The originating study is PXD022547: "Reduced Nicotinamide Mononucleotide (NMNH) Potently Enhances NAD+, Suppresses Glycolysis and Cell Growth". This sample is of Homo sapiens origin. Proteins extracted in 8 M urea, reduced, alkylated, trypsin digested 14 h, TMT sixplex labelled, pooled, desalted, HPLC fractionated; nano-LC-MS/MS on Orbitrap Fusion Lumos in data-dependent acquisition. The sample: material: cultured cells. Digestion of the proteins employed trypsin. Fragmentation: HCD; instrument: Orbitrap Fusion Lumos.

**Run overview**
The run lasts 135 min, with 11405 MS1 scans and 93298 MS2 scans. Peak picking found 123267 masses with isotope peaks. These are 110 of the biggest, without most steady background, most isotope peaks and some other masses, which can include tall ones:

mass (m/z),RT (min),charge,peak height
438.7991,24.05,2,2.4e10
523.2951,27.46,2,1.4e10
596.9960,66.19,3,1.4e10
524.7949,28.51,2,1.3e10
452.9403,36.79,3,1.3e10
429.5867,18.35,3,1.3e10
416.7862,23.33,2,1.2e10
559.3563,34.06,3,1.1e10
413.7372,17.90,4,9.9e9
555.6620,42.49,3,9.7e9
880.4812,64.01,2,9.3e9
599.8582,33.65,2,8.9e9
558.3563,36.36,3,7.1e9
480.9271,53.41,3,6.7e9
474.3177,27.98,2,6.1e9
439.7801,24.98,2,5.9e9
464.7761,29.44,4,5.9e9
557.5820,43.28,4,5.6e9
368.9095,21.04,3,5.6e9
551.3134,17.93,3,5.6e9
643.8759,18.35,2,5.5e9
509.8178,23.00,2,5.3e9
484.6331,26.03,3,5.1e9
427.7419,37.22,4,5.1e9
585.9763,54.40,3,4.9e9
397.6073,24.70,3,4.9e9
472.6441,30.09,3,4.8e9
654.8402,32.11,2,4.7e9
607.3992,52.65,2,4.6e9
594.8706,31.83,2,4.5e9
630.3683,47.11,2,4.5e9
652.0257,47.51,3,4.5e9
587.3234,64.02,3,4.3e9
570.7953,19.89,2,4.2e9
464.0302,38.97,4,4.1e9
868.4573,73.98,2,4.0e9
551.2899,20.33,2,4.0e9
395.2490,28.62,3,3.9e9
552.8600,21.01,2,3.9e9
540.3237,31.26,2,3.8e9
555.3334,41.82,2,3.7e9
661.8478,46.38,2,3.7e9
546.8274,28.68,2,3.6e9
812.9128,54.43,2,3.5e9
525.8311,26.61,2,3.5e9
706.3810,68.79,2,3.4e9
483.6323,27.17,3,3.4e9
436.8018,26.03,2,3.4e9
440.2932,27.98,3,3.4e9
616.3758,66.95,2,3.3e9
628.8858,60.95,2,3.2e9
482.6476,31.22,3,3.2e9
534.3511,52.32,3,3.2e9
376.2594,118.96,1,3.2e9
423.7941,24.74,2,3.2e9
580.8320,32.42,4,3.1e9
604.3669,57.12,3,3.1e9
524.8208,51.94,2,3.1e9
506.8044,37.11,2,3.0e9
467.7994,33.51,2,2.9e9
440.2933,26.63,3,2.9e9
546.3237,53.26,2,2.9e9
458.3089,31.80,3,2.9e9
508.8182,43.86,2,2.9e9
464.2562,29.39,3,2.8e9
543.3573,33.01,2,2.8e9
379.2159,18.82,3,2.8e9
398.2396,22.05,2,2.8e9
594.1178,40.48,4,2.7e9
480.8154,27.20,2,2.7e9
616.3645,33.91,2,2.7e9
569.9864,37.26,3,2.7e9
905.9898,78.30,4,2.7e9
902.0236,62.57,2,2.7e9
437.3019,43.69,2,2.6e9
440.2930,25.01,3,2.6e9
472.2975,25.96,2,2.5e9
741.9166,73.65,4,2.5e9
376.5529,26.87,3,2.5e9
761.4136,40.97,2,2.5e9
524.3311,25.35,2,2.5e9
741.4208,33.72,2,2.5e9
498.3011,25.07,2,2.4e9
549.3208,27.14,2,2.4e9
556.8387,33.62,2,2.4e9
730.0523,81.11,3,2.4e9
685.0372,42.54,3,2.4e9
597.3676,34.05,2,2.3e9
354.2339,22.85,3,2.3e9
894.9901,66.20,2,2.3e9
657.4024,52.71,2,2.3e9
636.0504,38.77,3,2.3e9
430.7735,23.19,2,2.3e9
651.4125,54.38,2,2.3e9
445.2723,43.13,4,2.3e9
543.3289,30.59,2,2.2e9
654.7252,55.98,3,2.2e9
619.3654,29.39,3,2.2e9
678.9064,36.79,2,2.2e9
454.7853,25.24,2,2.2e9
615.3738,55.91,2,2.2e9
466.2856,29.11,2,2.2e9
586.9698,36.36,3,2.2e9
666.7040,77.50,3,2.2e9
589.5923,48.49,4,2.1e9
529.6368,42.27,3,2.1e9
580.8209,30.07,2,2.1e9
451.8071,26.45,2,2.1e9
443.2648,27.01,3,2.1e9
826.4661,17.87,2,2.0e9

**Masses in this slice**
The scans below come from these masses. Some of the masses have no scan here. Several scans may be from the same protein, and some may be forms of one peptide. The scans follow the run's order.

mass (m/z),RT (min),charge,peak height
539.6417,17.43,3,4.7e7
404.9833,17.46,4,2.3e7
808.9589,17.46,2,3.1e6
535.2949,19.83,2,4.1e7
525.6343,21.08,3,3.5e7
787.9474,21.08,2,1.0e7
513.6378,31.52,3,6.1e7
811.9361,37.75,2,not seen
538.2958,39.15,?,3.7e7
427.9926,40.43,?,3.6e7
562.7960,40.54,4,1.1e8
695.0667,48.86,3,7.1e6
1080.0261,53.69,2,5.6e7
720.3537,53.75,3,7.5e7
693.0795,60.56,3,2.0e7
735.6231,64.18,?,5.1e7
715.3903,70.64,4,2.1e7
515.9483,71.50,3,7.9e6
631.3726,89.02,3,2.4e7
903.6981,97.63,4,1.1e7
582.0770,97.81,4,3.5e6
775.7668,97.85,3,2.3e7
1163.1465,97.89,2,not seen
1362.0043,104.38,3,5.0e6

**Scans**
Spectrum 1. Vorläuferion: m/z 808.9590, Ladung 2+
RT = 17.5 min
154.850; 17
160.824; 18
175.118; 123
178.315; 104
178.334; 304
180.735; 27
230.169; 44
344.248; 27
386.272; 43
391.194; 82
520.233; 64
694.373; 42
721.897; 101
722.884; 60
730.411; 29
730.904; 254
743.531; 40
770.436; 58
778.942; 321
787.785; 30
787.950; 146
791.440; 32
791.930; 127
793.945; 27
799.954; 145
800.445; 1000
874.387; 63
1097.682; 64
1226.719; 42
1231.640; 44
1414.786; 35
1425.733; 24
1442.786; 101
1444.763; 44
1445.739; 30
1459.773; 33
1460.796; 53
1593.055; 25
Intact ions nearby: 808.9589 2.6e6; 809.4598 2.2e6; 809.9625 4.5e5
Ion assignments: 175.118 = y1 +R; 391.194 = y3 +SE; 520.233 = y4 +E; 874.387 = y7 +PQE; 1231.640 = y8 +K[TMT6plex]; 386.272 = b1 +[TMT6plex]-R; 743.531 = b2 +K[TMT6plex]; 1097.682 = b5 +PQE; 1226.719 = b6 +E; 1442.786 = b8 +SE; 721.897 = b8^2+; 799.954 = parent-H2O^2+; 800.445 = parent-NH3^2+; 230.169 = whole tag
ID: [TMT6plex]-RK[TMT6plex]PQEESER 0.98
From: DNA (cytosine-5)-methyltransferase 1 (DNMT1, P26358)

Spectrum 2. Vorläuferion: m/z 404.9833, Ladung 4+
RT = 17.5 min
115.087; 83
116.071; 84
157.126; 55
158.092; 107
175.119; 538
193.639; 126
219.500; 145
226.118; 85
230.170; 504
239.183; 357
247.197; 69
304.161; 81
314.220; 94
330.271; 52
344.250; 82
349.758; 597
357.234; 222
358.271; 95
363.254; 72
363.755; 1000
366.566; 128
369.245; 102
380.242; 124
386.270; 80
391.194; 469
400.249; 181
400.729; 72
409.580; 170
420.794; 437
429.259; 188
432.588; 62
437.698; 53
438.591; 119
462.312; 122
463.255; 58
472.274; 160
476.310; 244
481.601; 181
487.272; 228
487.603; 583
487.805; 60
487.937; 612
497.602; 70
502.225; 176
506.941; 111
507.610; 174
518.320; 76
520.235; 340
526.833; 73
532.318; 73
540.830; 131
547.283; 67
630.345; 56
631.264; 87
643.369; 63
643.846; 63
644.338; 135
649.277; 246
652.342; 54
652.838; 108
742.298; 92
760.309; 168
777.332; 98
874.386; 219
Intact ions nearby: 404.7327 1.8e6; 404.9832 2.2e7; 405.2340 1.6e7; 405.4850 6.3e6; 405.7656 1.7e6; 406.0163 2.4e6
Same neutral mass as scan 1, at another charge and at about the same time. Recurring here: that scan's b1, y1, y3, y4 and y7.
Ion assignments: 175.119 = y1 +R; 304.161 = y2 +E; 391.194 = y3 +S; 520.235 = y4 +E; 649.277 = y5 +E; 777.332 = y6 +Q; 874.386 = y7 +P; 437.698 = y7^2+; 386.270 = b1 +[TMT6plex]-R; 193.639 = b1^2+; 420.794 = b3^2+ +K[TMT6plex]P; 366.566 = b5^3+ +QE; 409.580 = b6^3+ +E; 438.591 = b7^3+ +S; 481.601 = b8^3+ +E; 158.092 = y1-NH3; 502.225 = y4-H2O; 631.264 = y5-H2O; 760.309 = y6-NH3; 363.755 = b2-NH3^2+; 476.310 = b4-NH3^2+; 540.830 = b5-NH3^2+; 400.729 = parent-NH3^4+; 226.118 = internal PQ; 230.170 = whole tag
ID: [TMT6plex]-RK[TMT6plex]PQEESER 0.99
From: DNA (cytosine-5)-methyltransferase 1 (DNMT1, P26358)

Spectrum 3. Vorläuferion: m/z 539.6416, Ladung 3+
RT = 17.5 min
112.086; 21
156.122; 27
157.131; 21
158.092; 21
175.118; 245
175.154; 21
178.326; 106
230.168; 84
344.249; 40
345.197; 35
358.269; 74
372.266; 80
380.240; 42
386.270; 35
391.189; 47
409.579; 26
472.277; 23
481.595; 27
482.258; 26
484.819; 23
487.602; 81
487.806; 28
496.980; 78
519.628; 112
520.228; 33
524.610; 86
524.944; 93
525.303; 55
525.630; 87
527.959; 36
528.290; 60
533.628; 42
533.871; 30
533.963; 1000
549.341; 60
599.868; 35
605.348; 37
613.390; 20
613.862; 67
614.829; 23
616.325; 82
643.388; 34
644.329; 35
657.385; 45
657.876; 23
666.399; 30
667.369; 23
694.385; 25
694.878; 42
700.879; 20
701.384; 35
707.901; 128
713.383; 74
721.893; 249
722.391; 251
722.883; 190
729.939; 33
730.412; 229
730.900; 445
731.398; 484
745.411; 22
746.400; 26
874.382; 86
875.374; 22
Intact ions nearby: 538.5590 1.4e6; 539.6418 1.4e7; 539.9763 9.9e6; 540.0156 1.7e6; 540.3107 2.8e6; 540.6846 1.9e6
The same neutral mass as scan 1, at another charge and at about the same time. Recurring here: scan 1's b1, b8^2+, y1, y3, y4 and y7.
Ion assignments: 175.118 = y1 +R; 391.189 = y3 +SE; 520.228 = y4 +E; 874.382 = y7 +PQE; 616.325 = y8^2+ +K[TMT6plex]; 386.270 = b1 +[TMT6plex]-R; 372.266 = b2^2+ +K[TMT6plex]; 484.819 = b4^2+ +PQ; 549.341 = b5^2+ +E; 613.862 = b6^2+ +E; 657.385 = b7^2+ +S; 721.893 = b8^2+ +E; 158.092 = y1-NH3; 605.348 = b6-NH3^2+; 713.383 = b8-NH3^2+; 358.269 = a1; 533.628 = parent-H2O^3+; 533.963 = parent-NH3^3+; 112.086 = imm(R-NH3); 230.168 = whole tag; 722.391 = b8^2+ isotope
ID: [TMT6plex]-RK[TMT6plex]PQEESER 0.99
From: DNA (cytosine-5)-methyltransferase 1 (DNMT1, P26358)

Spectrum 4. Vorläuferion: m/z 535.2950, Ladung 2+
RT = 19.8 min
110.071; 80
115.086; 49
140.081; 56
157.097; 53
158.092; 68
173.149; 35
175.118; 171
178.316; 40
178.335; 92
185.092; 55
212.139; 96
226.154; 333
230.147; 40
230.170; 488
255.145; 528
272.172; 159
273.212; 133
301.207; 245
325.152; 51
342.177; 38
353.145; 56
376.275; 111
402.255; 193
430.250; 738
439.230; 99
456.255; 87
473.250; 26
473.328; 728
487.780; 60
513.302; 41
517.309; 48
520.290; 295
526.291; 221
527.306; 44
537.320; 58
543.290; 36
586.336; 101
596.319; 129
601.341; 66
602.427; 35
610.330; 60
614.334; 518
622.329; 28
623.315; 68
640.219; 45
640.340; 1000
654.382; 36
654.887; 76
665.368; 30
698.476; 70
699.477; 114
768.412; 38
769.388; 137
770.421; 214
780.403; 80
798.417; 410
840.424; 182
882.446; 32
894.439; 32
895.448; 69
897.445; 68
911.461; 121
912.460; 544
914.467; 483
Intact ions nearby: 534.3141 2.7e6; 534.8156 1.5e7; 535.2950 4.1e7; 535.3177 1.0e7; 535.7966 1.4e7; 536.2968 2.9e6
Ion assignments: 175.118 = y1 +R; 272.172 = y2 +P; 456.255 = y4 +PS; 543.290 = y5 +S; 640.340 = y6 +P; 769.388 = y7 +E; 301.207 = b1 +[TMT6plex]-A; 430.250 = b2 +E; 527.306 = b3 +P; 614.334 = b4 +S; 798.417 = b6 +PS; 158.092 = y1-NH3; 255.145 = y2-NH3; 342.177 = y3-NH3; 439.230 = y4-NH3; 622.329 = y6-H2O; 623.315 = y6-NH3; 596.319 = b4-H2O; 780.403 = b6-H2O; 273.212 = a1; 402.255 = a2; 586.336 = a4; 770.421 = a6; 526.291 = parent-H2O^2+; 157.097 = internal PS-CO; 185.092 = internal PS; 230.170 = whole tag
ID: [TMT6plex]-AEPSPSPR 0.99
From: a variant or close relative of DNA (cytosine-5)-methyltransferase 1 (DNMT1, P26358)

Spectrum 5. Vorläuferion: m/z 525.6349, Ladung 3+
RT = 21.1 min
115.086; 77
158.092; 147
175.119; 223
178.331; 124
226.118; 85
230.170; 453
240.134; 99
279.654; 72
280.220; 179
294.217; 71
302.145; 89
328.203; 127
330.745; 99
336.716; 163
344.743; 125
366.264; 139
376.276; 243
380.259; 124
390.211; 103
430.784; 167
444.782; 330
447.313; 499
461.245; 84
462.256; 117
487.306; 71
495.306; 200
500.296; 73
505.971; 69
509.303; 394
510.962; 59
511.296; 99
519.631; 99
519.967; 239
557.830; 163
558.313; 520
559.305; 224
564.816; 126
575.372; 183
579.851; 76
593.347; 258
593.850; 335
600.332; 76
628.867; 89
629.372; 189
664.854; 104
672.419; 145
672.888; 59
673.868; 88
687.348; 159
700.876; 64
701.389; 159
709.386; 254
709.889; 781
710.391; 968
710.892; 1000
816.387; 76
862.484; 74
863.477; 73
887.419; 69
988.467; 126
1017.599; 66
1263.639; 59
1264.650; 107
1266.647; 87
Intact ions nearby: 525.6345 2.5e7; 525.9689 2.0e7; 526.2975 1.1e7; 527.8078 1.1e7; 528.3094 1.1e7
Ion assignments: 175.119 = y1 +R; 390.211 = y4 +ASG; 461.245 = y5 +A; 279.654 = y6^2+ +P; 687.348 = y7 +E; 816.387 = y8 +E; 887.419 = y9 +A; 988.467 = y10 +T; 294.217 = b1^2+ +[TMT6plex]-K[TMT6plex]; 344.743 = b2^2+ +T; 380.259 = b3^2+ +A; 444.782 = b4^2+ +E; 1017.599 = b5 +E; 509.303 = b5^2+; 557.830 = b6^2+ +P; 593.347 = b7^2+ +A; 628.867 = b8^2+ +A; 158.092 = y1-NH3; 302.145 = y3-NH3; 500.296 = b5-H2O^2+; 519.631 = parent-H2O^3+; 519.967 = parent-NH3^3+; 240.134 = internal PAA; 230.170 = whole tag; 593.850 = b7^2+ isotope
ID: [TMT6plex]-K[TMT6plex]TAEEPAASGR 0.99
From: Inner centromere protein (INCENP, Q9NQS7)

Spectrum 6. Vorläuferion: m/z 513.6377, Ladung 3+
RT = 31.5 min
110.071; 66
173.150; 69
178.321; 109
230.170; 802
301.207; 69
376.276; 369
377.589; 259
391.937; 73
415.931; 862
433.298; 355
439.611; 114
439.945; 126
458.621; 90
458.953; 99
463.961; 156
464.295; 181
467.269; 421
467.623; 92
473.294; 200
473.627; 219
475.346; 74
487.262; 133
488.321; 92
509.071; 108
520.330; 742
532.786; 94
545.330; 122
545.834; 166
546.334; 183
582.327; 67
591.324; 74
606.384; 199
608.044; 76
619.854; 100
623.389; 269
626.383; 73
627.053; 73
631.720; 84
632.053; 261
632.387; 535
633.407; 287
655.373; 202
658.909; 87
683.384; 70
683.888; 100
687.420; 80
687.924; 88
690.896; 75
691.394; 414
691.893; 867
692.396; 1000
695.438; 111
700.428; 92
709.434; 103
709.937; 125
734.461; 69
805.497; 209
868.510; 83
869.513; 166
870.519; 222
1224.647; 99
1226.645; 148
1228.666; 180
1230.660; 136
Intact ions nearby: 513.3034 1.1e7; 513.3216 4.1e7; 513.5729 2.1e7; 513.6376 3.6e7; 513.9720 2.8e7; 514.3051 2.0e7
Ion assignments: 376.276 = y1 +K[TMT6plex]; 475.346 = y2 +V; 606.384 = y3 +M; 619.854 = y6^2+ +C[Carbamidomethyl]K[TMT6plex]D; 301.207 = b1 +[TMT6plex]-A; 467.269 = b4^2+ +C[Carbamidomethyl]K[TMT6plex]D; 532.786 = b5^2+ +M; 582.327 = b6^2+ +V; 230.170 = whole tag
ID: [TMT6plex]-AC[Carbamidomethyl]K[TMT6plex]DMVK[TMT6plex] 0.90
From: DNA (cytosine-5)-methyltransferase 1 (DNMT1, P26358)

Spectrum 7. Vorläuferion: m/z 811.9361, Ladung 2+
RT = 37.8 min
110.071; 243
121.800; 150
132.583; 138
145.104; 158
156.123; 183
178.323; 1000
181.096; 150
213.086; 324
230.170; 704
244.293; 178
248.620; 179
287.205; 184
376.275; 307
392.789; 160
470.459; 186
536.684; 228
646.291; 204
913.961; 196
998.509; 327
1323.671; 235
Ion assignments: -
ID: not identified

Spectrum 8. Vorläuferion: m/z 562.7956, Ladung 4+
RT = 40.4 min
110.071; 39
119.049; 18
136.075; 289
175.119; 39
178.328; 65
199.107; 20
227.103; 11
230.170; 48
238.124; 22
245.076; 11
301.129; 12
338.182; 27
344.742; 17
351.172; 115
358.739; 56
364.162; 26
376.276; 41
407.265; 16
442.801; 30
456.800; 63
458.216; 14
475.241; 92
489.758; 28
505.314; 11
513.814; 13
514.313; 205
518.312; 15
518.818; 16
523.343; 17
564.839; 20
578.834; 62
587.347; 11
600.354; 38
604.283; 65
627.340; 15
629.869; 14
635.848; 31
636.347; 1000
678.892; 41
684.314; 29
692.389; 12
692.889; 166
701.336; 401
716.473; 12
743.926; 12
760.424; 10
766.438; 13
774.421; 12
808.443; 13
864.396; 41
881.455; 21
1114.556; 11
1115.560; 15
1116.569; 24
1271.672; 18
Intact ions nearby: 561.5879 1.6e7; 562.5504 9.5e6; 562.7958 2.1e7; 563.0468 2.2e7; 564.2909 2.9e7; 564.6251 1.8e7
Ion assignments: 175.119 = y1 +R; 338.182 = y2 +Y; 475.241 = y3 +H; 238.124 = y3^2+; 604.283 = y4 +E; 701.336 = y5 +P; 351.172 = y5^2+; 864.396 = y6 +Y; 716.473 = b2 +[TMT6plex]-K[TMT6plex]E; 358.739 = b2^2+; 407.265 = b3^2+ +P; 456.800 = b4^2+ +V; 514.313 = b5^2+ +D; 578.834 = b6^2+ +E; 636.347 = b7^2+ +D; 692.889 = b8^2+ +L; 774.421 = b9^2+ +Y; 458.216 = y3-NH3; 684.314 = y5-NH3; 627.340 = b7-H2O^2+; 199.107 = internal EP-CO; 227.103 = internal EP; 245.076 = internal DE; 301.129 = internal HY; 364.162 = internal PEH; 110.071 = imm(H); 136.075 = imm(Y); 230.170 = whole tag
ID: [TMT6plex]-K[TMT6plex]EPVDEDLYPEHYR 0.99
From: DNA (cytosine-5)-methyltransferase 1 (DNMT1, P26358)

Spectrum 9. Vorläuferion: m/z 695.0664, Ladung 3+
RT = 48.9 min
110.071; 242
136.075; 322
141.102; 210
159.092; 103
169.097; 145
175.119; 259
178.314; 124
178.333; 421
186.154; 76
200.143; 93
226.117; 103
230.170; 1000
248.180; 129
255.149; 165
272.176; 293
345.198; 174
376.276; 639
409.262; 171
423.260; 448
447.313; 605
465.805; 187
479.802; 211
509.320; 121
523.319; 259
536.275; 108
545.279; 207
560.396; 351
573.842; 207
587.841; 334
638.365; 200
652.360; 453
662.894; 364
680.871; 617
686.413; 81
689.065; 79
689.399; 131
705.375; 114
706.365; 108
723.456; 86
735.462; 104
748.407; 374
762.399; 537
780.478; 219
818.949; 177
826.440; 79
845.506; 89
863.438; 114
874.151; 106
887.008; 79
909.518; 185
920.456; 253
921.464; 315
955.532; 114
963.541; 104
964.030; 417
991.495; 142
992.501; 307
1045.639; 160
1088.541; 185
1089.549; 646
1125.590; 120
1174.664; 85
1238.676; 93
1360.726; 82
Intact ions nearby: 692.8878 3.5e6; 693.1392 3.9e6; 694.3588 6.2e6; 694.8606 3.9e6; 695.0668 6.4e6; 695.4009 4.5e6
Ion assignments: 376.276 = y1 +K[TMT6plex]; 447.313 = y2 +A; 560.396 = y3 +L; 723.456 = y4 +Y; 780.478 = y5 +G; 909.518 = y6 +E; 1125.590 = y8 +SE; 1238.676 = y9 +L; 845.506 = b3 +[TMT6plex]-K[TMT6plex]EE; 423.260 = b3^2+; 479.802 = b4^2+ +L; 1045.639 = b5 +S; 523.319 = b5^2+; 1174.664 = b6 +E; 587.841 = b6^2+; 652.360 = b7^2+ +E; 1360.726 = b8 +G; 680.871 = b8^2+; 762.399 = b9^2+ +Y; 818.949 = b10^2+ +L; 689.065 = parent-H2O^3+; 689.399 = parent-NH3^3+; 136.075 = imm(Y); 230.170 = whole tag
ID: [TMT6plex]-K[TMT6plex]EELSEEGYLAK[TMT6plex] 0.99
From: DNA (cytosine-5)-methyltransferase 1 (DNMT1, P26358)

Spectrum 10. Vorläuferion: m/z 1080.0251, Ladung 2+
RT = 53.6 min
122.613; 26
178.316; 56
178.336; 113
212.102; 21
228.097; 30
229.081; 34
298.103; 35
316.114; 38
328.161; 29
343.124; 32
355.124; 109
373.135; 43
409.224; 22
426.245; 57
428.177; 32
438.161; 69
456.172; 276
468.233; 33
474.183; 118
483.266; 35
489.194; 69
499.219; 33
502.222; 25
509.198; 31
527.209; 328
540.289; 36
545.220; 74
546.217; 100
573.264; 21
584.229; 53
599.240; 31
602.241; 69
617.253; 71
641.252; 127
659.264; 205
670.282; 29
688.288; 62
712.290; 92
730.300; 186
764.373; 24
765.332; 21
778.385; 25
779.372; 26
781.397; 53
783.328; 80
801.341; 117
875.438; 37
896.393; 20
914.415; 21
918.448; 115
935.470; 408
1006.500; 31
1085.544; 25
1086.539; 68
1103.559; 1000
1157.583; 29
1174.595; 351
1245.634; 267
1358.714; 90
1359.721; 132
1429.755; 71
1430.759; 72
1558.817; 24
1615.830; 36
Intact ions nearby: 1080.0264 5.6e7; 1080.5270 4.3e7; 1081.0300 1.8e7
Ion assignments: 426.245 = y4; 483.266 = y5 +G; 540.289 = y6 +G; 781.397 = y9 +PGS; 935.470 = y11 +PG; 1006.500 = y12 +A; 1103.559 = y13 +P; 1174.595 = y14 +A; 1245.634 = y15 +A; 1358.714 = y16 +L; 1429.755 = y17 +A; 229.081 = b2 +[Acetyl]-AD; 316.114 = b3 +S; 373.135 = b4 +G; 474.183 = b5 +T; 545.220 = b6 +A; 602.241 = b7 +G; 659.264 = b8 +G; 730.300 = b9 +A; 801.341 = b10 +A; 914.415 = b11 +L; 764.373 = y9-NH3; 918.448 = y11-NH3; 1085.544 = y13-H2O; 1086.539 = y13-NH3; 298.103 = b3-H2O; 355.124 = b4-H2O; 456.172 = b5-H2O; 527.209 = b6-H2O; 584.229 = b7-H2O; 641.252 = b8-H2O; 712.290 = b9-H2O; 783.328 = b10-H2O; 212.102 = internal GPG; 1359.721 = y16 isotope; 1430.759 = y17 isotope
ID: [Acetyl]-ADSGTAGGAALAAPAPGPGSGGPGPR 0.99
From: Protein phosphatase 1 regulatory subunit 14B (PPP1R14B, Q96C90)

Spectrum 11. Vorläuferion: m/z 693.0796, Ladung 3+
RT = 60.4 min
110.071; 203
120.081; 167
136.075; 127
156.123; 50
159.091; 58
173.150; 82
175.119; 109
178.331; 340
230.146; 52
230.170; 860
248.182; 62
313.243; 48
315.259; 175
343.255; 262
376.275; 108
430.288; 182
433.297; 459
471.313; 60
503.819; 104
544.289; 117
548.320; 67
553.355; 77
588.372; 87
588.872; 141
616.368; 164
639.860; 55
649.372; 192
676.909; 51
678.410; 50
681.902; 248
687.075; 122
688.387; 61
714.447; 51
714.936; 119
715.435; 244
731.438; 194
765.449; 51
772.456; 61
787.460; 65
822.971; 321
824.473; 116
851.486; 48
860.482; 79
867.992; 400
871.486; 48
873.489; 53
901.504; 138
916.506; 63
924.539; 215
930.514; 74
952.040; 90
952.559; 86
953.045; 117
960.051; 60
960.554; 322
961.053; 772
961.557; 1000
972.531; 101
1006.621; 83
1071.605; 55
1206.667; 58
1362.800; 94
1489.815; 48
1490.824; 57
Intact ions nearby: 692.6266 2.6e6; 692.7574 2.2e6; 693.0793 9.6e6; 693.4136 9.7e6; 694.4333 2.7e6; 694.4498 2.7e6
Ion assignments: 376.275 = y1 +K[TMT6plex]; 433.297 = y2 +G; 548.320 = y3 +D; 649.372 = y4 +T; 1006.621 = y5 +K[TMT6plex]; 503.819 = y5^2+; 553.355 = y6^2+ +V; 588.872 = y7^2+ +A; 1362.800 = y9 +GE; 681.902 = y9^2+; 731.438 = y10^2+ +V; 824.473 = y11^2+ +W; 867.992 = y12^2+ +S; 343.255 = b1 +[TMT6plex]-I; 430.288 = b2 +S; 616.368 = b3 +W; 715.435 = b4 +V; 772.456 = b5 +G; 901.504 = b6 +E; 972.531 = b7 +A; 1071.605 = b8 +V; 714.936 = b9^2+ +K[TMT6plex]; 765.449 = b10^2+ +T; 822.971 = b11^2+ +D; 851.486 = b12^2+ +G; 315.259 = a1; 588.372 = a3; 687.075 = parent-H2O^3+; 159.091 = imm(W); 230.170 = whole tag
ID: [TMT6plex]-ISWVGEAVK[TMT6plex]TDGK[TMT6plex] 0.99
From: DNA (cytosine-5)-methyltransferase 1 (DNMT1, P26358)

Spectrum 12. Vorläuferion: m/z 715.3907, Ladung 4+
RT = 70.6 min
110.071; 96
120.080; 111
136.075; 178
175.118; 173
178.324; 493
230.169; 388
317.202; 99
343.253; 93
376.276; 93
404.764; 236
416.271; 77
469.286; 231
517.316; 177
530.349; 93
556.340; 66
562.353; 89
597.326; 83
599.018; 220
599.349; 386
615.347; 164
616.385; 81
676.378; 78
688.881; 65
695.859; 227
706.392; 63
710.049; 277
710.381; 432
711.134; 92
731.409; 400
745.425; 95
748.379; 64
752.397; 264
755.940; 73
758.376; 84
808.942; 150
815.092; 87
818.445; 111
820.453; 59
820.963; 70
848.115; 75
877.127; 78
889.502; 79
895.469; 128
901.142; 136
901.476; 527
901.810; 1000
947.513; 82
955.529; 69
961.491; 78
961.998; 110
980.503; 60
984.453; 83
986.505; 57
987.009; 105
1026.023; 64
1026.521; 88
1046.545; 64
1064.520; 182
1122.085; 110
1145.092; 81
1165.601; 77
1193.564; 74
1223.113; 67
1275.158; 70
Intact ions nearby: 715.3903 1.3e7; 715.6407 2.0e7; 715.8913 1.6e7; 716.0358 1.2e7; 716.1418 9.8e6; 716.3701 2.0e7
Ion assignments: 175.118 = y1 +R; 404.764 = y4^2+ +YLK[TMT6plex]; 469.286 = y5^2+ +E; 599.018 = y10^3+; 955.529 = y11^2+ +D; 710.049 = y13^3+ +SM; 1122.085 = y14^2+ +D; 748.379 = y14^3+; 815.092 = y16^3+ +TV; 848.115 = y17^3+ +V; 317.202 = b1 +[TMT6plex]-S; 416.271 = b2 +V; 517.316 = b3 +T; 616.385 = b4 +V; 731.409 = b5 +D; 818.445 = b6 +S; 1064.520 = b8 +MD; 1193.564 = b9 +E; 961.491 = b13^2+; 1026.023 = b14^2+ +E; 895.469 = b17^3+ +YLK[TMT6plex]; 889.502 = y10-NH3^2+; 711.134 = parent-NH3^4+; 136.075 = imm(Y); 230.169 = whole tag; 599.349 = y10^3+ isotope; 710.381 = y13^3+ isotope; 961.998 = b13^2+ isotope; 1026.521 = b14^2+ isotope
ID: [TMT6plex]-SVTVDSMDEEK[TMT6plex]IEEYLK[TMT6plex]R 0.99
From: Transcription initiation factor IIE subunit beta (GTF2E2, P29084)

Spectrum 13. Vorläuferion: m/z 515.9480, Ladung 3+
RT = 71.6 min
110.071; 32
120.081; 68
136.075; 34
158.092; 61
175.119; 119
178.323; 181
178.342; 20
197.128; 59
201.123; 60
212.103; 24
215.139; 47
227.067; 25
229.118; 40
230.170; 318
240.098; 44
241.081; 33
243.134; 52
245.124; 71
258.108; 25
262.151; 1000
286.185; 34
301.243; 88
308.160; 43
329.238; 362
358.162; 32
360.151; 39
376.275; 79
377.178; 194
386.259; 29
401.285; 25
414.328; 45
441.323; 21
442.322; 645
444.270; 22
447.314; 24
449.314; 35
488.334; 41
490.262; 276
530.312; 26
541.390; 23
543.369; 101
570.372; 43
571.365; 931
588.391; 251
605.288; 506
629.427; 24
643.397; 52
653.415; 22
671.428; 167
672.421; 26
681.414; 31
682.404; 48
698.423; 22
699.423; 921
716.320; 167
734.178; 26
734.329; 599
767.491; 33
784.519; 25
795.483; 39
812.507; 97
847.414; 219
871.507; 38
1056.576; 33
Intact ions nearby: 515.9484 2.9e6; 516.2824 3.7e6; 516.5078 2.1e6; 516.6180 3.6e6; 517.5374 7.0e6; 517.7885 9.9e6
Ion assignments: 175.119 = y1 +R; 262.151 = y2 +S; 377.178 = y3 +D; 490.262 = y4 +L; 605.288 = y5 +D; 734.329 = y6 +E; 847.414 = y7 +L; 329.238 = b1 +[TMT6plex]-V; 442.322 = b2 +L; 571.365 = b3 +E; 699.423 = b4 +Q; 812.507 = b5 +L; 1056.576 = b7 +ED; 158.092 = y1-NH3; 245.124 = y2-NH3; 360.151 = y3-NH3; 716.320 = y6-H2O; 681.414 = b4-H2O; 795.483 = b5-NH3; 301.243 = a1; 414.328 = a2; 543.369 = a3; 671.428 = a4; 201.123 = internal DL-CO; 215.139 = internal LE-CO; 229.118 = internal DL; 240.098 = internal EQ-H2O; 243.134 = internal LE; 258.108 = internal EQ; 358.162 = internal LED; 230.170 = whole tag
ID: [TMT6plex]-VLEQLEDLDSR 0.99
From: DNA (cytosine-5)-methyltransferase 1 (DNMT1, P26358)

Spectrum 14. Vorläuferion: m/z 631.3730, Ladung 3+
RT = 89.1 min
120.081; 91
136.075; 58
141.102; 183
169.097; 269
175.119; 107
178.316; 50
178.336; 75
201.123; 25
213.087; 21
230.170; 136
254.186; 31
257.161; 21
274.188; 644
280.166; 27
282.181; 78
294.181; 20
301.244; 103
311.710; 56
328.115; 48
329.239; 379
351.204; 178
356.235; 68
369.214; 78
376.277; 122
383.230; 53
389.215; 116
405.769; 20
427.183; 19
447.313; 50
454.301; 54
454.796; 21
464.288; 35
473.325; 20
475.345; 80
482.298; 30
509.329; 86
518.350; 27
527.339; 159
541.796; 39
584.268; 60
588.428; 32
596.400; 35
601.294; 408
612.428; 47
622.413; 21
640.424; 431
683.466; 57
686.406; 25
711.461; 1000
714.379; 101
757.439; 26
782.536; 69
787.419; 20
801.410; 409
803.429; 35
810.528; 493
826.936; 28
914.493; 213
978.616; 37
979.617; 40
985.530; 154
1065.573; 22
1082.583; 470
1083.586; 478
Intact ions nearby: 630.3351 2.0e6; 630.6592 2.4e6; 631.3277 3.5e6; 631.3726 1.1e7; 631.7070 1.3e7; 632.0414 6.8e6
Ion assignments: 175.119 = y1 +R; 274.188 = y2 +V; 389.215 = y3 +D; 601.294 = y5 +PD; 714.379 = y6 +L; 801.410 = y7 +S; 914.493 = y8 +I; 985.530 = y9 +A; 1082.583 = y10 +P; 541.796 = y10^2+; 329.239 = b1 +[TMT6plex]-V; 527.339 = b3 +PT; 640.424 = b4 +L; 711.461 = b5 +A; 810.528 = b6 +V; 978.616 = b8 +PA; 257.161 = y2-NH3; 584.268 = y5-NH3; 509.329 = b3-H2O; 622.413 = b4-H2O; 301.244 = a1; 612.428 = a4; 683.466 = a5; 782.536 = a6; 141.102 = internal PA-CO; 169.097 = internal PA; 201.123 = internal IS; 213.087 = internal PD; 282.181 = internal PAI; 328.115 = internal PDD; 369.214 = internal PAIS; 383.230 = internal PTLA; 427.183 = internal PDDV; 482.298 = internal PTLAV; 230.170 = whole tag; 979.617 = b8 isotope; 1083.586 = y10 isotope
ID: [TMT6plex]-VPTLAVPAISLPDDVR 0.99
From: DNA (cytosine-5)-methyltransferase 1 (DNMT1, P26358)

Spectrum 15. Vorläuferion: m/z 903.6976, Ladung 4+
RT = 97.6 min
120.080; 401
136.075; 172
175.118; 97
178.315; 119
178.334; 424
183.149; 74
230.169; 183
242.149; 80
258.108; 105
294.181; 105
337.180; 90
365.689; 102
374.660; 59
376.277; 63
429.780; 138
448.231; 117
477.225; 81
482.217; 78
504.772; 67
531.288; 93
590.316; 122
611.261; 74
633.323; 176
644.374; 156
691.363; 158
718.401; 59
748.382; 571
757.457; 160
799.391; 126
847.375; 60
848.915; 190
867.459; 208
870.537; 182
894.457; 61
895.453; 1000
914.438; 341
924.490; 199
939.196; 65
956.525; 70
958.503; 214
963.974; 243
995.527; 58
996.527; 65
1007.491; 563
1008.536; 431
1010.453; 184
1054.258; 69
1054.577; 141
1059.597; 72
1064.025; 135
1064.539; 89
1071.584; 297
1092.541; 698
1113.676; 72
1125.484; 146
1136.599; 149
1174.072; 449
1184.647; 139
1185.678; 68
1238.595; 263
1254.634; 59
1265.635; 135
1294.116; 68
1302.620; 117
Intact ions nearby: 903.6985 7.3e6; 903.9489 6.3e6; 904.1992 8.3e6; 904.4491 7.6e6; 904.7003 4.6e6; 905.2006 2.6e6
Ion assignments: 175.118 = y1 +R; 482.217 = y3 +FC[Carbamidomethyl]; 611.261 = y4 +E; 374.660 = y5^2+ +H; 847.375 = y6 +V; 1010.453 = y7 +Y; 1125.484 = y8 +D; 799.391 = y10^2+ +K[TMT6plex]D; 848.915 = y11^2+ +V; 914.438 = y12^2+ +M; 963.974 = y13^2+ +V; 1007.491 = y14^2+ +S; 1064.025 = y15^2+ +L; 1092.541 = y16^2+ +G; 1174.072 = y17^2+ +Y; 1238.595 = y18^2+ +E; 1302.620 = y19^2+ +Q; 477.225 = b2 +[TMT6plex]-SC[Carbamidomethyl]; 590.316 = b3 +L; 691.363 = b4 +T; 748.382 = b5 +G; 895.453 = b6 +F; 1008.536 = b7 +L; 1136.599 = b8 +Q; 1265.635 = b9 +E; 1294.116 = y19-NH3^2+; 867.459 = a6; 242.149 = internal LQ; 258.108 = internal QE; 120.080 = imm(F); 136.075 = imm(Y); 230.169 = whole tag
ID: [TMT6plex]-SC[Carbamidomethyl]LTGFLQEYGLSVMVK[TMT6plex]DDYVHEFC[Carbamidomethyl]R 0.99
From: NEDD8-activating enzyme E1 regulatory subunit (NAE1, Q13564)

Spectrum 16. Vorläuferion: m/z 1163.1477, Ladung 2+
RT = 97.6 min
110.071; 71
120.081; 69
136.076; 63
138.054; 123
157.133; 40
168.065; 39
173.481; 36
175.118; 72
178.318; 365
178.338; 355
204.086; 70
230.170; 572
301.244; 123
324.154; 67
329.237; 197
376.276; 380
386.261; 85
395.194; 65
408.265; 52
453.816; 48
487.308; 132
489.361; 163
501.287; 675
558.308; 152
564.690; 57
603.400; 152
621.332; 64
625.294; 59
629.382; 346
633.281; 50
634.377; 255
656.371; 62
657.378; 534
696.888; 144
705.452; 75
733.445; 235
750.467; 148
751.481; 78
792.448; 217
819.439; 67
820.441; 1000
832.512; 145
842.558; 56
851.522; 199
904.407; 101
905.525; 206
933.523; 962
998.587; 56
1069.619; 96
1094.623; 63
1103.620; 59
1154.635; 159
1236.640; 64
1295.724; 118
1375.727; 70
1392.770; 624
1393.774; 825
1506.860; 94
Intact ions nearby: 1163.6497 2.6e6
Ion assignments: 376.276 = y1 +K[TMT6plex]; 489.361 = y2 +I; 603.400 = y3 +N; 750.467 = y4 +F; 851.522 = y5 +T; 998.587 = y6 +F; 1069.619 = y7 +A; 1295.724 = y9 +PE; 1392.770 = y10 +P; 696.888 = y10^2+; 329.237 = b1 +[TMT6plex]-V; 386.261 = b2 +G; 501.287 = b3 +D; 558.308 = b4 +G; 657.378 = b5 +V; 820.441 = b6 +Y; 933.523 = b7 +L; 733.445 = y4-NH3; 301.244 = a1; 629.382 = a5; 792.448 = a6; 905.525 = a7; 1154.635 = parent-NH3^2+; 324.154 = internal PPE; 395.194 = internal PPEA; 120.081 = imm(F); 136.076 = imm(Y); 230.170 = whole tag; 1393.774 = y10 isotope
ID: [TMT6plex]-VGDGVYLPPEAFTFNIK[TMT6plex] 0.99
From: DNA (cytosine-5)-methyltransferase 1 (DNMT1, P26358)

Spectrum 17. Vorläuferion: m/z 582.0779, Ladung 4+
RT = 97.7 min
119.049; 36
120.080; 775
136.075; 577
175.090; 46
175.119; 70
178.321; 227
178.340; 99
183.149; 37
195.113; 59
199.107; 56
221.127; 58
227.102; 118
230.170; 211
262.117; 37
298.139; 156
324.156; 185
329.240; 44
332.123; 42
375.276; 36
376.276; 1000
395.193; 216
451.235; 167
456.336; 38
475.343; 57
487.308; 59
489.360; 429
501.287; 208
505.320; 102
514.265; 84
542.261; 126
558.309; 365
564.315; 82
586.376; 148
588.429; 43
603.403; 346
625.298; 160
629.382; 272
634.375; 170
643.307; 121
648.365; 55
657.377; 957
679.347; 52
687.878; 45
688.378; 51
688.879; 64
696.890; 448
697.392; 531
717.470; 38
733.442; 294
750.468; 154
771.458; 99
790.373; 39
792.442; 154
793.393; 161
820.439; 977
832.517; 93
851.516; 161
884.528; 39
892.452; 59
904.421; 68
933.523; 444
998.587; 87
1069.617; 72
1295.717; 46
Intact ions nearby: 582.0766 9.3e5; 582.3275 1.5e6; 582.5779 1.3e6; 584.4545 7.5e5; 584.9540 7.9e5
The same neutral mass as scan 16, in a different charge state and at about the same time. The peaks in common include scan 16's y2, y3, y4, y5, y6, y7, y9 and y10^2+.
Ion assignments: 376.276 = y1 +K[TMT6plex]; 489.360 = y2 +I; 603.403 = y3 +N; 750.468 = y4 +F; 851.516 = y5 +T; 998.587 = y6 +F; 1069.617 = y7 +A; 1295.717 = y9 +PE; 648.365 = y9^2+; 696.890 = y10^2+ +P; 329.240 = b1 +[TMT6plex]-V; 501.287 = b3 +GD; 558.309 = b4 +G; 657.377 = b5 +V; 820.439 = b6 +Y; 933.523 = b7 +L; 586.376 = y3-NH3; 733.442 = y4-NH3; 687.878 = y10-H2O^2+; 688.378 = y10-NH3^2+; 629.382 = a5; 792.442 = a6; 195.113 = internal PP; 199.107 = internal PE-CO; 227.102 = internal PE; 262.117 = internal FN; 298.139 = internal PEA; 324.156 = internal PPE; 395.193 = internal PPEA; 542.261 = internal PPEAF; 643.307 = internal PPEAFT; 120.080 = imm(F); 136.075 = imm(Y); 230.170 = whole tag; 688.879 = y10-NH3^2+ isotope; 697.392 = y10^2+ isotope
ID: [TMT6plex]-VGDGVYLPPEAFTFNIK[TMT6plex] 0.99
From: DNA (cytosine-5)-methyltransferase 1 (DNMT1, P26358)

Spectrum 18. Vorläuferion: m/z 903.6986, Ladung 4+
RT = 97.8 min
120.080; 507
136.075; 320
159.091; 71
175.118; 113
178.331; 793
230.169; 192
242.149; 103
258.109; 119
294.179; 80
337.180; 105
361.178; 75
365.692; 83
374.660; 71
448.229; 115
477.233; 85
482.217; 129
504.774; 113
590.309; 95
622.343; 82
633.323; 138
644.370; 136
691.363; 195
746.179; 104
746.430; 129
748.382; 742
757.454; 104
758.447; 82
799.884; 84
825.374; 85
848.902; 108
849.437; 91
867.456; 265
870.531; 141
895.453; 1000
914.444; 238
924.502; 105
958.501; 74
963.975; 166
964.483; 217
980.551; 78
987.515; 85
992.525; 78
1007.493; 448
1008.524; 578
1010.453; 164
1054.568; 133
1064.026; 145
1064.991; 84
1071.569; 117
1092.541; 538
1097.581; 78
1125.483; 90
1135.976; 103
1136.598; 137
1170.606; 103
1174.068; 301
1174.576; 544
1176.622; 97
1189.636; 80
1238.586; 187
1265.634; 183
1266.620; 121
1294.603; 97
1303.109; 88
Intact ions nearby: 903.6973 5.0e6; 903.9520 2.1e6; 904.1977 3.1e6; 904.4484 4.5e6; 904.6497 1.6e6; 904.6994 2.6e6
Same precursor as scan 15 and at about the same time. Shared peaks include scan 15's y8, y12^2+, y13^2+, y14^2+, y15^2+, y16^2+, y17^2+ and y18^2+.
Ion assignments: 175.118 = y1 +R; 482.217 = y3 +FC[Carbamidomethyl]; 374.660 = y5^2+ +HE; 1010.453 = y7 +YV; 1125.483 = y8 +D; 914.444 = y12^2+; 963.975 = y13^2+ +V; 1007.493 = y14^2+ +S; 1064.026 = y15^2+ +L; 1092.541 = y16^2+ +G; 1174.068 = y17^2+ +Y; 1238.586 = y18^2+ +E; 477.233 = b2 +[TMT6plex]-SC[Carbamidomethyl]; 590.309 = b3 +L; 691.363 = b4 +T; 748.382 = b5 +G; 895.453 = b6 +F; 1008.524 = b7 +L; 1136.598 = b8 +Q; 1265.634 = b9 +E; 867.456 = a6; 242.149 = internal LQ; 258.109 = internal QE; 120.080 = imm(F); 136.075 = imm(Y); 230.169 = whole tag; 964.483 = y13^2+ isotope; 1174.576 = y17^2+ isotope
ID: [TMT6plex]-SC[Carbamidomethyl]LTGFLQEYGLSVMVK[TMT6plex]DDYVHEFC[Carbamidomethyl]R 0.99
From: NEDD8-activating enzyme E1 regulatory subunit (NAE1, Q13564)

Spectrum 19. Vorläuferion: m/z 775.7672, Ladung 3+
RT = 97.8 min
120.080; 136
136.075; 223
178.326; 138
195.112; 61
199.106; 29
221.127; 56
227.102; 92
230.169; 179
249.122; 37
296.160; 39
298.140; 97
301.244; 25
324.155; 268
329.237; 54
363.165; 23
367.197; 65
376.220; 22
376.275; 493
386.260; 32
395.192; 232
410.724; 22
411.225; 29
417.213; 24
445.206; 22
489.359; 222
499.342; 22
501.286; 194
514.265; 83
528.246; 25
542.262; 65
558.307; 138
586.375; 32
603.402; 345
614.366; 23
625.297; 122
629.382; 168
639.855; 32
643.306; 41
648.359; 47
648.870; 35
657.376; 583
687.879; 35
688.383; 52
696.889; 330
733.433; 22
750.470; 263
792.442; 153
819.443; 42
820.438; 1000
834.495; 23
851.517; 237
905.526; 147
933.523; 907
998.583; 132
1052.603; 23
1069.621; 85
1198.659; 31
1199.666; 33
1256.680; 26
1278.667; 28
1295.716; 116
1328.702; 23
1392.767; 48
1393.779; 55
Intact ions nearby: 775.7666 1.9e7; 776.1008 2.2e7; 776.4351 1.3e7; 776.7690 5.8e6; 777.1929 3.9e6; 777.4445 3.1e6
Same neutral mass as scan 16, in a different charge state and at about the same time. The peaks in common include that scan's y3, y4, y5, y6, y7, y9, y10 and y10^2+.
Ion assignments: 376.275 = y1 +K[TMT6plex]; 489.359 = y2 +I; 603.402 = y3 +N; 750.470 = y4 +F; 851.517 = y5 +T; 998.583 = y6 +F; 1069.621 = y7 +A; 1198.659 = y8 +E; 1295.716 = y9 +P; 648.359 = y9^2+; 1392.767 = y10 +P; 696.889 = y10^2+; 329.237 = b1 +[TMT6plex]-V; 386.260 = b2 +G; 501.286 = b3 +D; 558.307 = b4 +G; 657.376 = b5 +V; 820.438 = b6 +Y; 933.523 = b7 +L; 1256.680 = b10 +PPE; 586.375 = y3-NH3; 834.495 = y5-NH3; 1052.603 = y7-NH3; 639.855 = y9-NH3^2+; 687.879 = y10-H2O^2+; 301.244 = a1; 629.382 = a5; 792.442 = a6; 905.526 = a7; 195.112 = internal PP; 199.106 = internal PE-CO; 221.127 = internal FT-CO; 227.102 = internal PE; 249.122 = internal FT; 298.140 = internal PEA; 324.155 = internal PPE; 363.165 = internal TFN; 376.220 = internal VYL; 395.192 = internal PPEA; 445.206 = internal PEAF; 542.262 = internal PPEAF; 643.306 = internal PPEAFT; 120.080 = imm(F); 136.075 = imm(Y); 230.169 = whole tag; 688.383 = y10-H2O^2+ isotope; 1199.666 = y8 isotope; 1393.779 = y10 isotope
ID: [TMT6plex]-VGDGVYLPPEAFTFNIK[TMT6plex] 0.99
From: DNA (cytosine-5)-methyltransferase 1 (DNMT1, P26358)

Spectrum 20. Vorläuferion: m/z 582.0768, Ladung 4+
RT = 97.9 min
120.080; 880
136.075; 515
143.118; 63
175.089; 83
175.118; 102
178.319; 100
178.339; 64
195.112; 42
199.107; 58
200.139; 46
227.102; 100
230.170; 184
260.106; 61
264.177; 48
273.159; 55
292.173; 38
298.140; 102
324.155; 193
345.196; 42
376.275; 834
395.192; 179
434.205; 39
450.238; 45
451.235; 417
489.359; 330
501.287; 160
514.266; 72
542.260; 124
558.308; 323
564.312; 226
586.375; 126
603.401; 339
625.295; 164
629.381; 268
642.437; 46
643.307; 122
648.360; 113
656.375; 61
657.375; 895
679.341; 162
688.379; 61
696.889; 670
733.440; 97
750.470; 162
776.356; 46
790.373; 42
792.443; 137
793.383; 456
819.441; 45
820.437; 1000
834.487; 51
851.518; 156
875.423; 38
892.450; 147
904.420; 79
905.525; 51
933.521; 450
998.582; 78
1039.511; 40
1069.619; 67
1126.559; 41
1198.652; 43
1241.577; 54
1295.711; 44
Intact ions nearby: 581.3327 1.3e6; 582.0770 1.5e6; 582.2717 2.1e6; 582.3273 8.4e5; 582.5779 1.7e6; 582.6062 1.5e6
The same neutral mass as scan 19, in a different charge state and at about the same time. The peaks in common include that scan's y3, y4, y5, y6, y7, y9, y9^2+ and y10^2+.
Ion assignments: 376.275 = y1 +K[TMT6plex]; 489.359 = y2 +I; 603.401 = y3 +N; 750.470 = y4 +F; 851.518 = y5 +T; 998.582 = y6 +F; 1069.619 = y7 +A; 1295.711 = y9 +PE; 648.360 = y9^2+; 696.889 = y10^2+ +P; 501.287 = b3 +[TMT6plex]-VGD; 558.308 = b4 +G; 657.375 = b5 +V; 820.437 = b6 +Y; 933.521 = b7 +L; 586.375 = y3-NH3; 733.440 = y4-NH3; 834.487 = y5-NH3; 688.379 = y10-NH3^2+; 629.381 = a5; 792.443 = a6; 905.525 = a7; 195.112 = internal PP; 199.107 = internal PE-CO; 227.102 = internal PE; 298.140 = internal PEA; 324.155 = internal PPE; 395.192 = internal PPEA; 542.260 = internal PPEAF; 643.307 = internal PPEAFT; 120.080 = imm(F); 136.075 = imm(Y); 230.170 = whole tag
ID: [TMT6plex]-VGDGVYLPPEAFTFNIK[TMT6plex] 0.99
From: DNA (cytosine-5)-methyltransferase 1 (DNMT1, P26358)

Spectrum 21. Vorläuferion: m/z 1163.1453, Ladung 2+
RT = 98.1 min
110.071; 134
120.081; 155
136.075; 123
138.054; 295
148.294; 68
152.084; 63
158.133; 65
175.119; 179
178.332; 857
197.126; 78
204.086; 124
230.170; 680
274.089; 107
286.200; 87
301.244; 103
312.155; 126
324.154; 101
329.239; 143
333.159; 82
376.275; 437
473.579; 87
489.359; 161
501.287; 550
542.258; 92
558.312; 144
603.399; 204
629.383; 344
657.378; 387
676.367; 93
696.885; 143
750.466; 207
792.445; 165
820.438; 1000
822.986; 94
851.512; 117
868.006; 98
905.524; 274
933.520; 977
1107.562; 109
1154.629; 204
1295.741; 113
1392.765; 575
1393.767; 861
Same neutral mass as scan 20, at another charge and at about the same time. Shared peaks include that scan's b6, b7, y1, y2, y3, y4, y5 and y10^2+.
Ion assignments: 376.275 = y1 +K[TMT6plex]; 489.359 = y2 +I; 603.399 = y3 +N; 750.466 = y4 +F; 851.512 = y5 +T; 1295.741 = y9; 1392.765 = y10 +P; 696.885 = y10^2+; 329.239 = b1 +[TMT6plex]-V; 501.287 = b3 +GD; 558.312 = b4 +G; 657.378 = b5 +V; 820.438 = b6 +Y; 933.520 = b7 +L; 301.244 = a1; 629.383 = a5; 792.445 = a6; 905.524 = a7; 1154.629 = parent-NH3^2+; 324.154 = internal PPE; 542.258 = internal PPEAF; 120.081 = imm(F); 136.075 = imm(Y); 230.170 = whole tag; 1393.767 = y10 isotope
ID: [TMT6plex]-VGDGVYLPPEAFTFNIK[TMT6plex] 0.99
From: DNA (cytosine-5)-methyltransferase 1 (DNMT1, P26358)

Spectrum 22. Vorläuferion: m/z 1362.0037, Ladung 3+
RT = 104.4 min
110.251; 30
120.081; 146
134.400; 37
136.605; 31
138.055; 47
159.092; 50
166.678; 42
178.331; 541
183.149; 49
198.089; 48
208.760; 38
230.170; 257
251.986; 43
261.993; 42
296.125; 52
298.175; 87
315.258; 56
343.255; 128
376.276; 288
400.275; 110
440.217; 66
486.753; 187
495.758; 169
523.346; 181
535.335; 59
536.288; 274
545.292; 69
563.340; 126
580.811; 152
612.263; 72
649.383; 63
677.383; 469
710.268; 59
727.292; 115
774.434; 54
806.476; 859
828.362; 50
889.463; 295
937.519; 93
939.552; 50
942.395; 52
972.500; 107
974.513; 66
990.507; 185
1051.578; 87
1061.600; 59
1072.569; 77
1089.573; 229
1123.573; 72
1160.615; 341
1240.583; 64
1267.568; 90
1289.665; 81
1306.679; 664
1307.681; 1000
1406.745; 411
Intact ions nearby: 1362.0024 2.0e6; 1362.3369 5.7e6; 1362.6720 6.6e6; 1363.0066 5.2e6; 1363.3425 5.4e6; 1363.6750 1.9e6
Ion assignments: -
ID: no reliable match

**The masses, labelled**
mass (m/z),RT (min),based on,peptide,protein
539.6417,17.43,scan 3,[TMT6plex]-RK[TMT6plex]PQEESER,DNMT1
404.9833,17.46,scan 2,[TMT6plex]-RK[TMT6plex]PQEESER,DNMT1
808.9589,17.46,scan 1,[TMT6plex]-RK[TMT6plex]PQEESER,DNMT1
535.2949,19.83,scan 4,[TMT6plex]-AEPSPSPR,a variant or close relative of DNMT1
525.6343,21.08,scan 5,[TMT6plex]-K[TMT6plex]TAEEPAASGR,INCENP
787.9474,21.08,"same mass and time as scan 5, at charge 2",[TMT6plex]-K[TMT6plex]TAEEPAASGR,INCENP
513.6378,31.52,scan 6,[TMT6plex]-AC[Carbamidomethyl]K[TMT6plex]DMVK[TMT6plex],DNMT1
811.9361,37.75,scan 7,unlabelled,-
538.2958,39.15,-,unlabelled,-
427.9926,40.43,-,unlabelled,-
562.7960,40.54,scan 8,[TMT6plex]-K[TMT6plex]EPVDEDLYPEHYR,DNMT1
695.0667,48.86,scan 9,[TMT6plex]-K[TMT6plex]EELSEEGYLAK[TMT6plex],DNMT1
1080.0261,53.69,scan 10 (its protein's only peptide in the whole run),[Acetyl]-ADSGTAGGAALAAPAPGPGSGGPGPR,PPP1R14B (rests on one peptide)
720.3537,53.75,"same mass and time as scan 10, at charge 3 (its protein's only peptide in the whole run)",[Acetyl]-ADSGTAGGAALAAPAPGPGSGGPGPR,PPP1R14B (rests on one peptide)
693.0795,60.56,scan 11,[TMT6plex]-ISWVGEAVK[TMT6plex]TDGK[TMT6plex],DNMT1
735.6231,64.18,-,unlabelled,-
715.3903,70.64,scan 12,[TMT6plex]-SVTVDSMDEEK[TMT6plex]IEEYLK[TMT6plex]R,GTF2E2
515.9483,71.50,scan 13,[TMT6plex]-VLEQLEDLDSR,DNMT1
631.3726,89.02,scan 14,[TMT6plex]-VPTLAVPAISLPDDVR,DNMT1
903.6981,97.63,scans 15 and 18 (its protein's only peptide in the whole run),[TMT6plex]-SC[Carbamidomethyl]LTGFLQEYGLSVMVK[TMT6plex]DDYVHEFC[Carbamidomethyl]R,NAE1 (rests on one peptide)
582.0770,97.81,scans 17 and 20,[TMT6plex]-VGDGVYLPPEAFTFNIK[TMT6plex],DNMT1
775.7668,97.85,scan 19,[TMT6plex]-VGDGVYLPPEAFTFNIK[TMT6plex],DNMT1
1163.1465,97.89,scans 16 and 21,[TMT6plex]-VGDGVYLPPEAFTFNIK[TMT6plex],DNMT1
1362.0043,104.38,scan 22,unlabelled,-

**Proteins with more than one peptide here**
- Scans 1, 2, 3, 4, 6, 8, 9, 11, 13, 14, 16, 17, 19, 20 and 21: 9 peptides of DNA (cytosine-5)-methyltransferase 1 (DNMT1, P26358) or of its close relatives.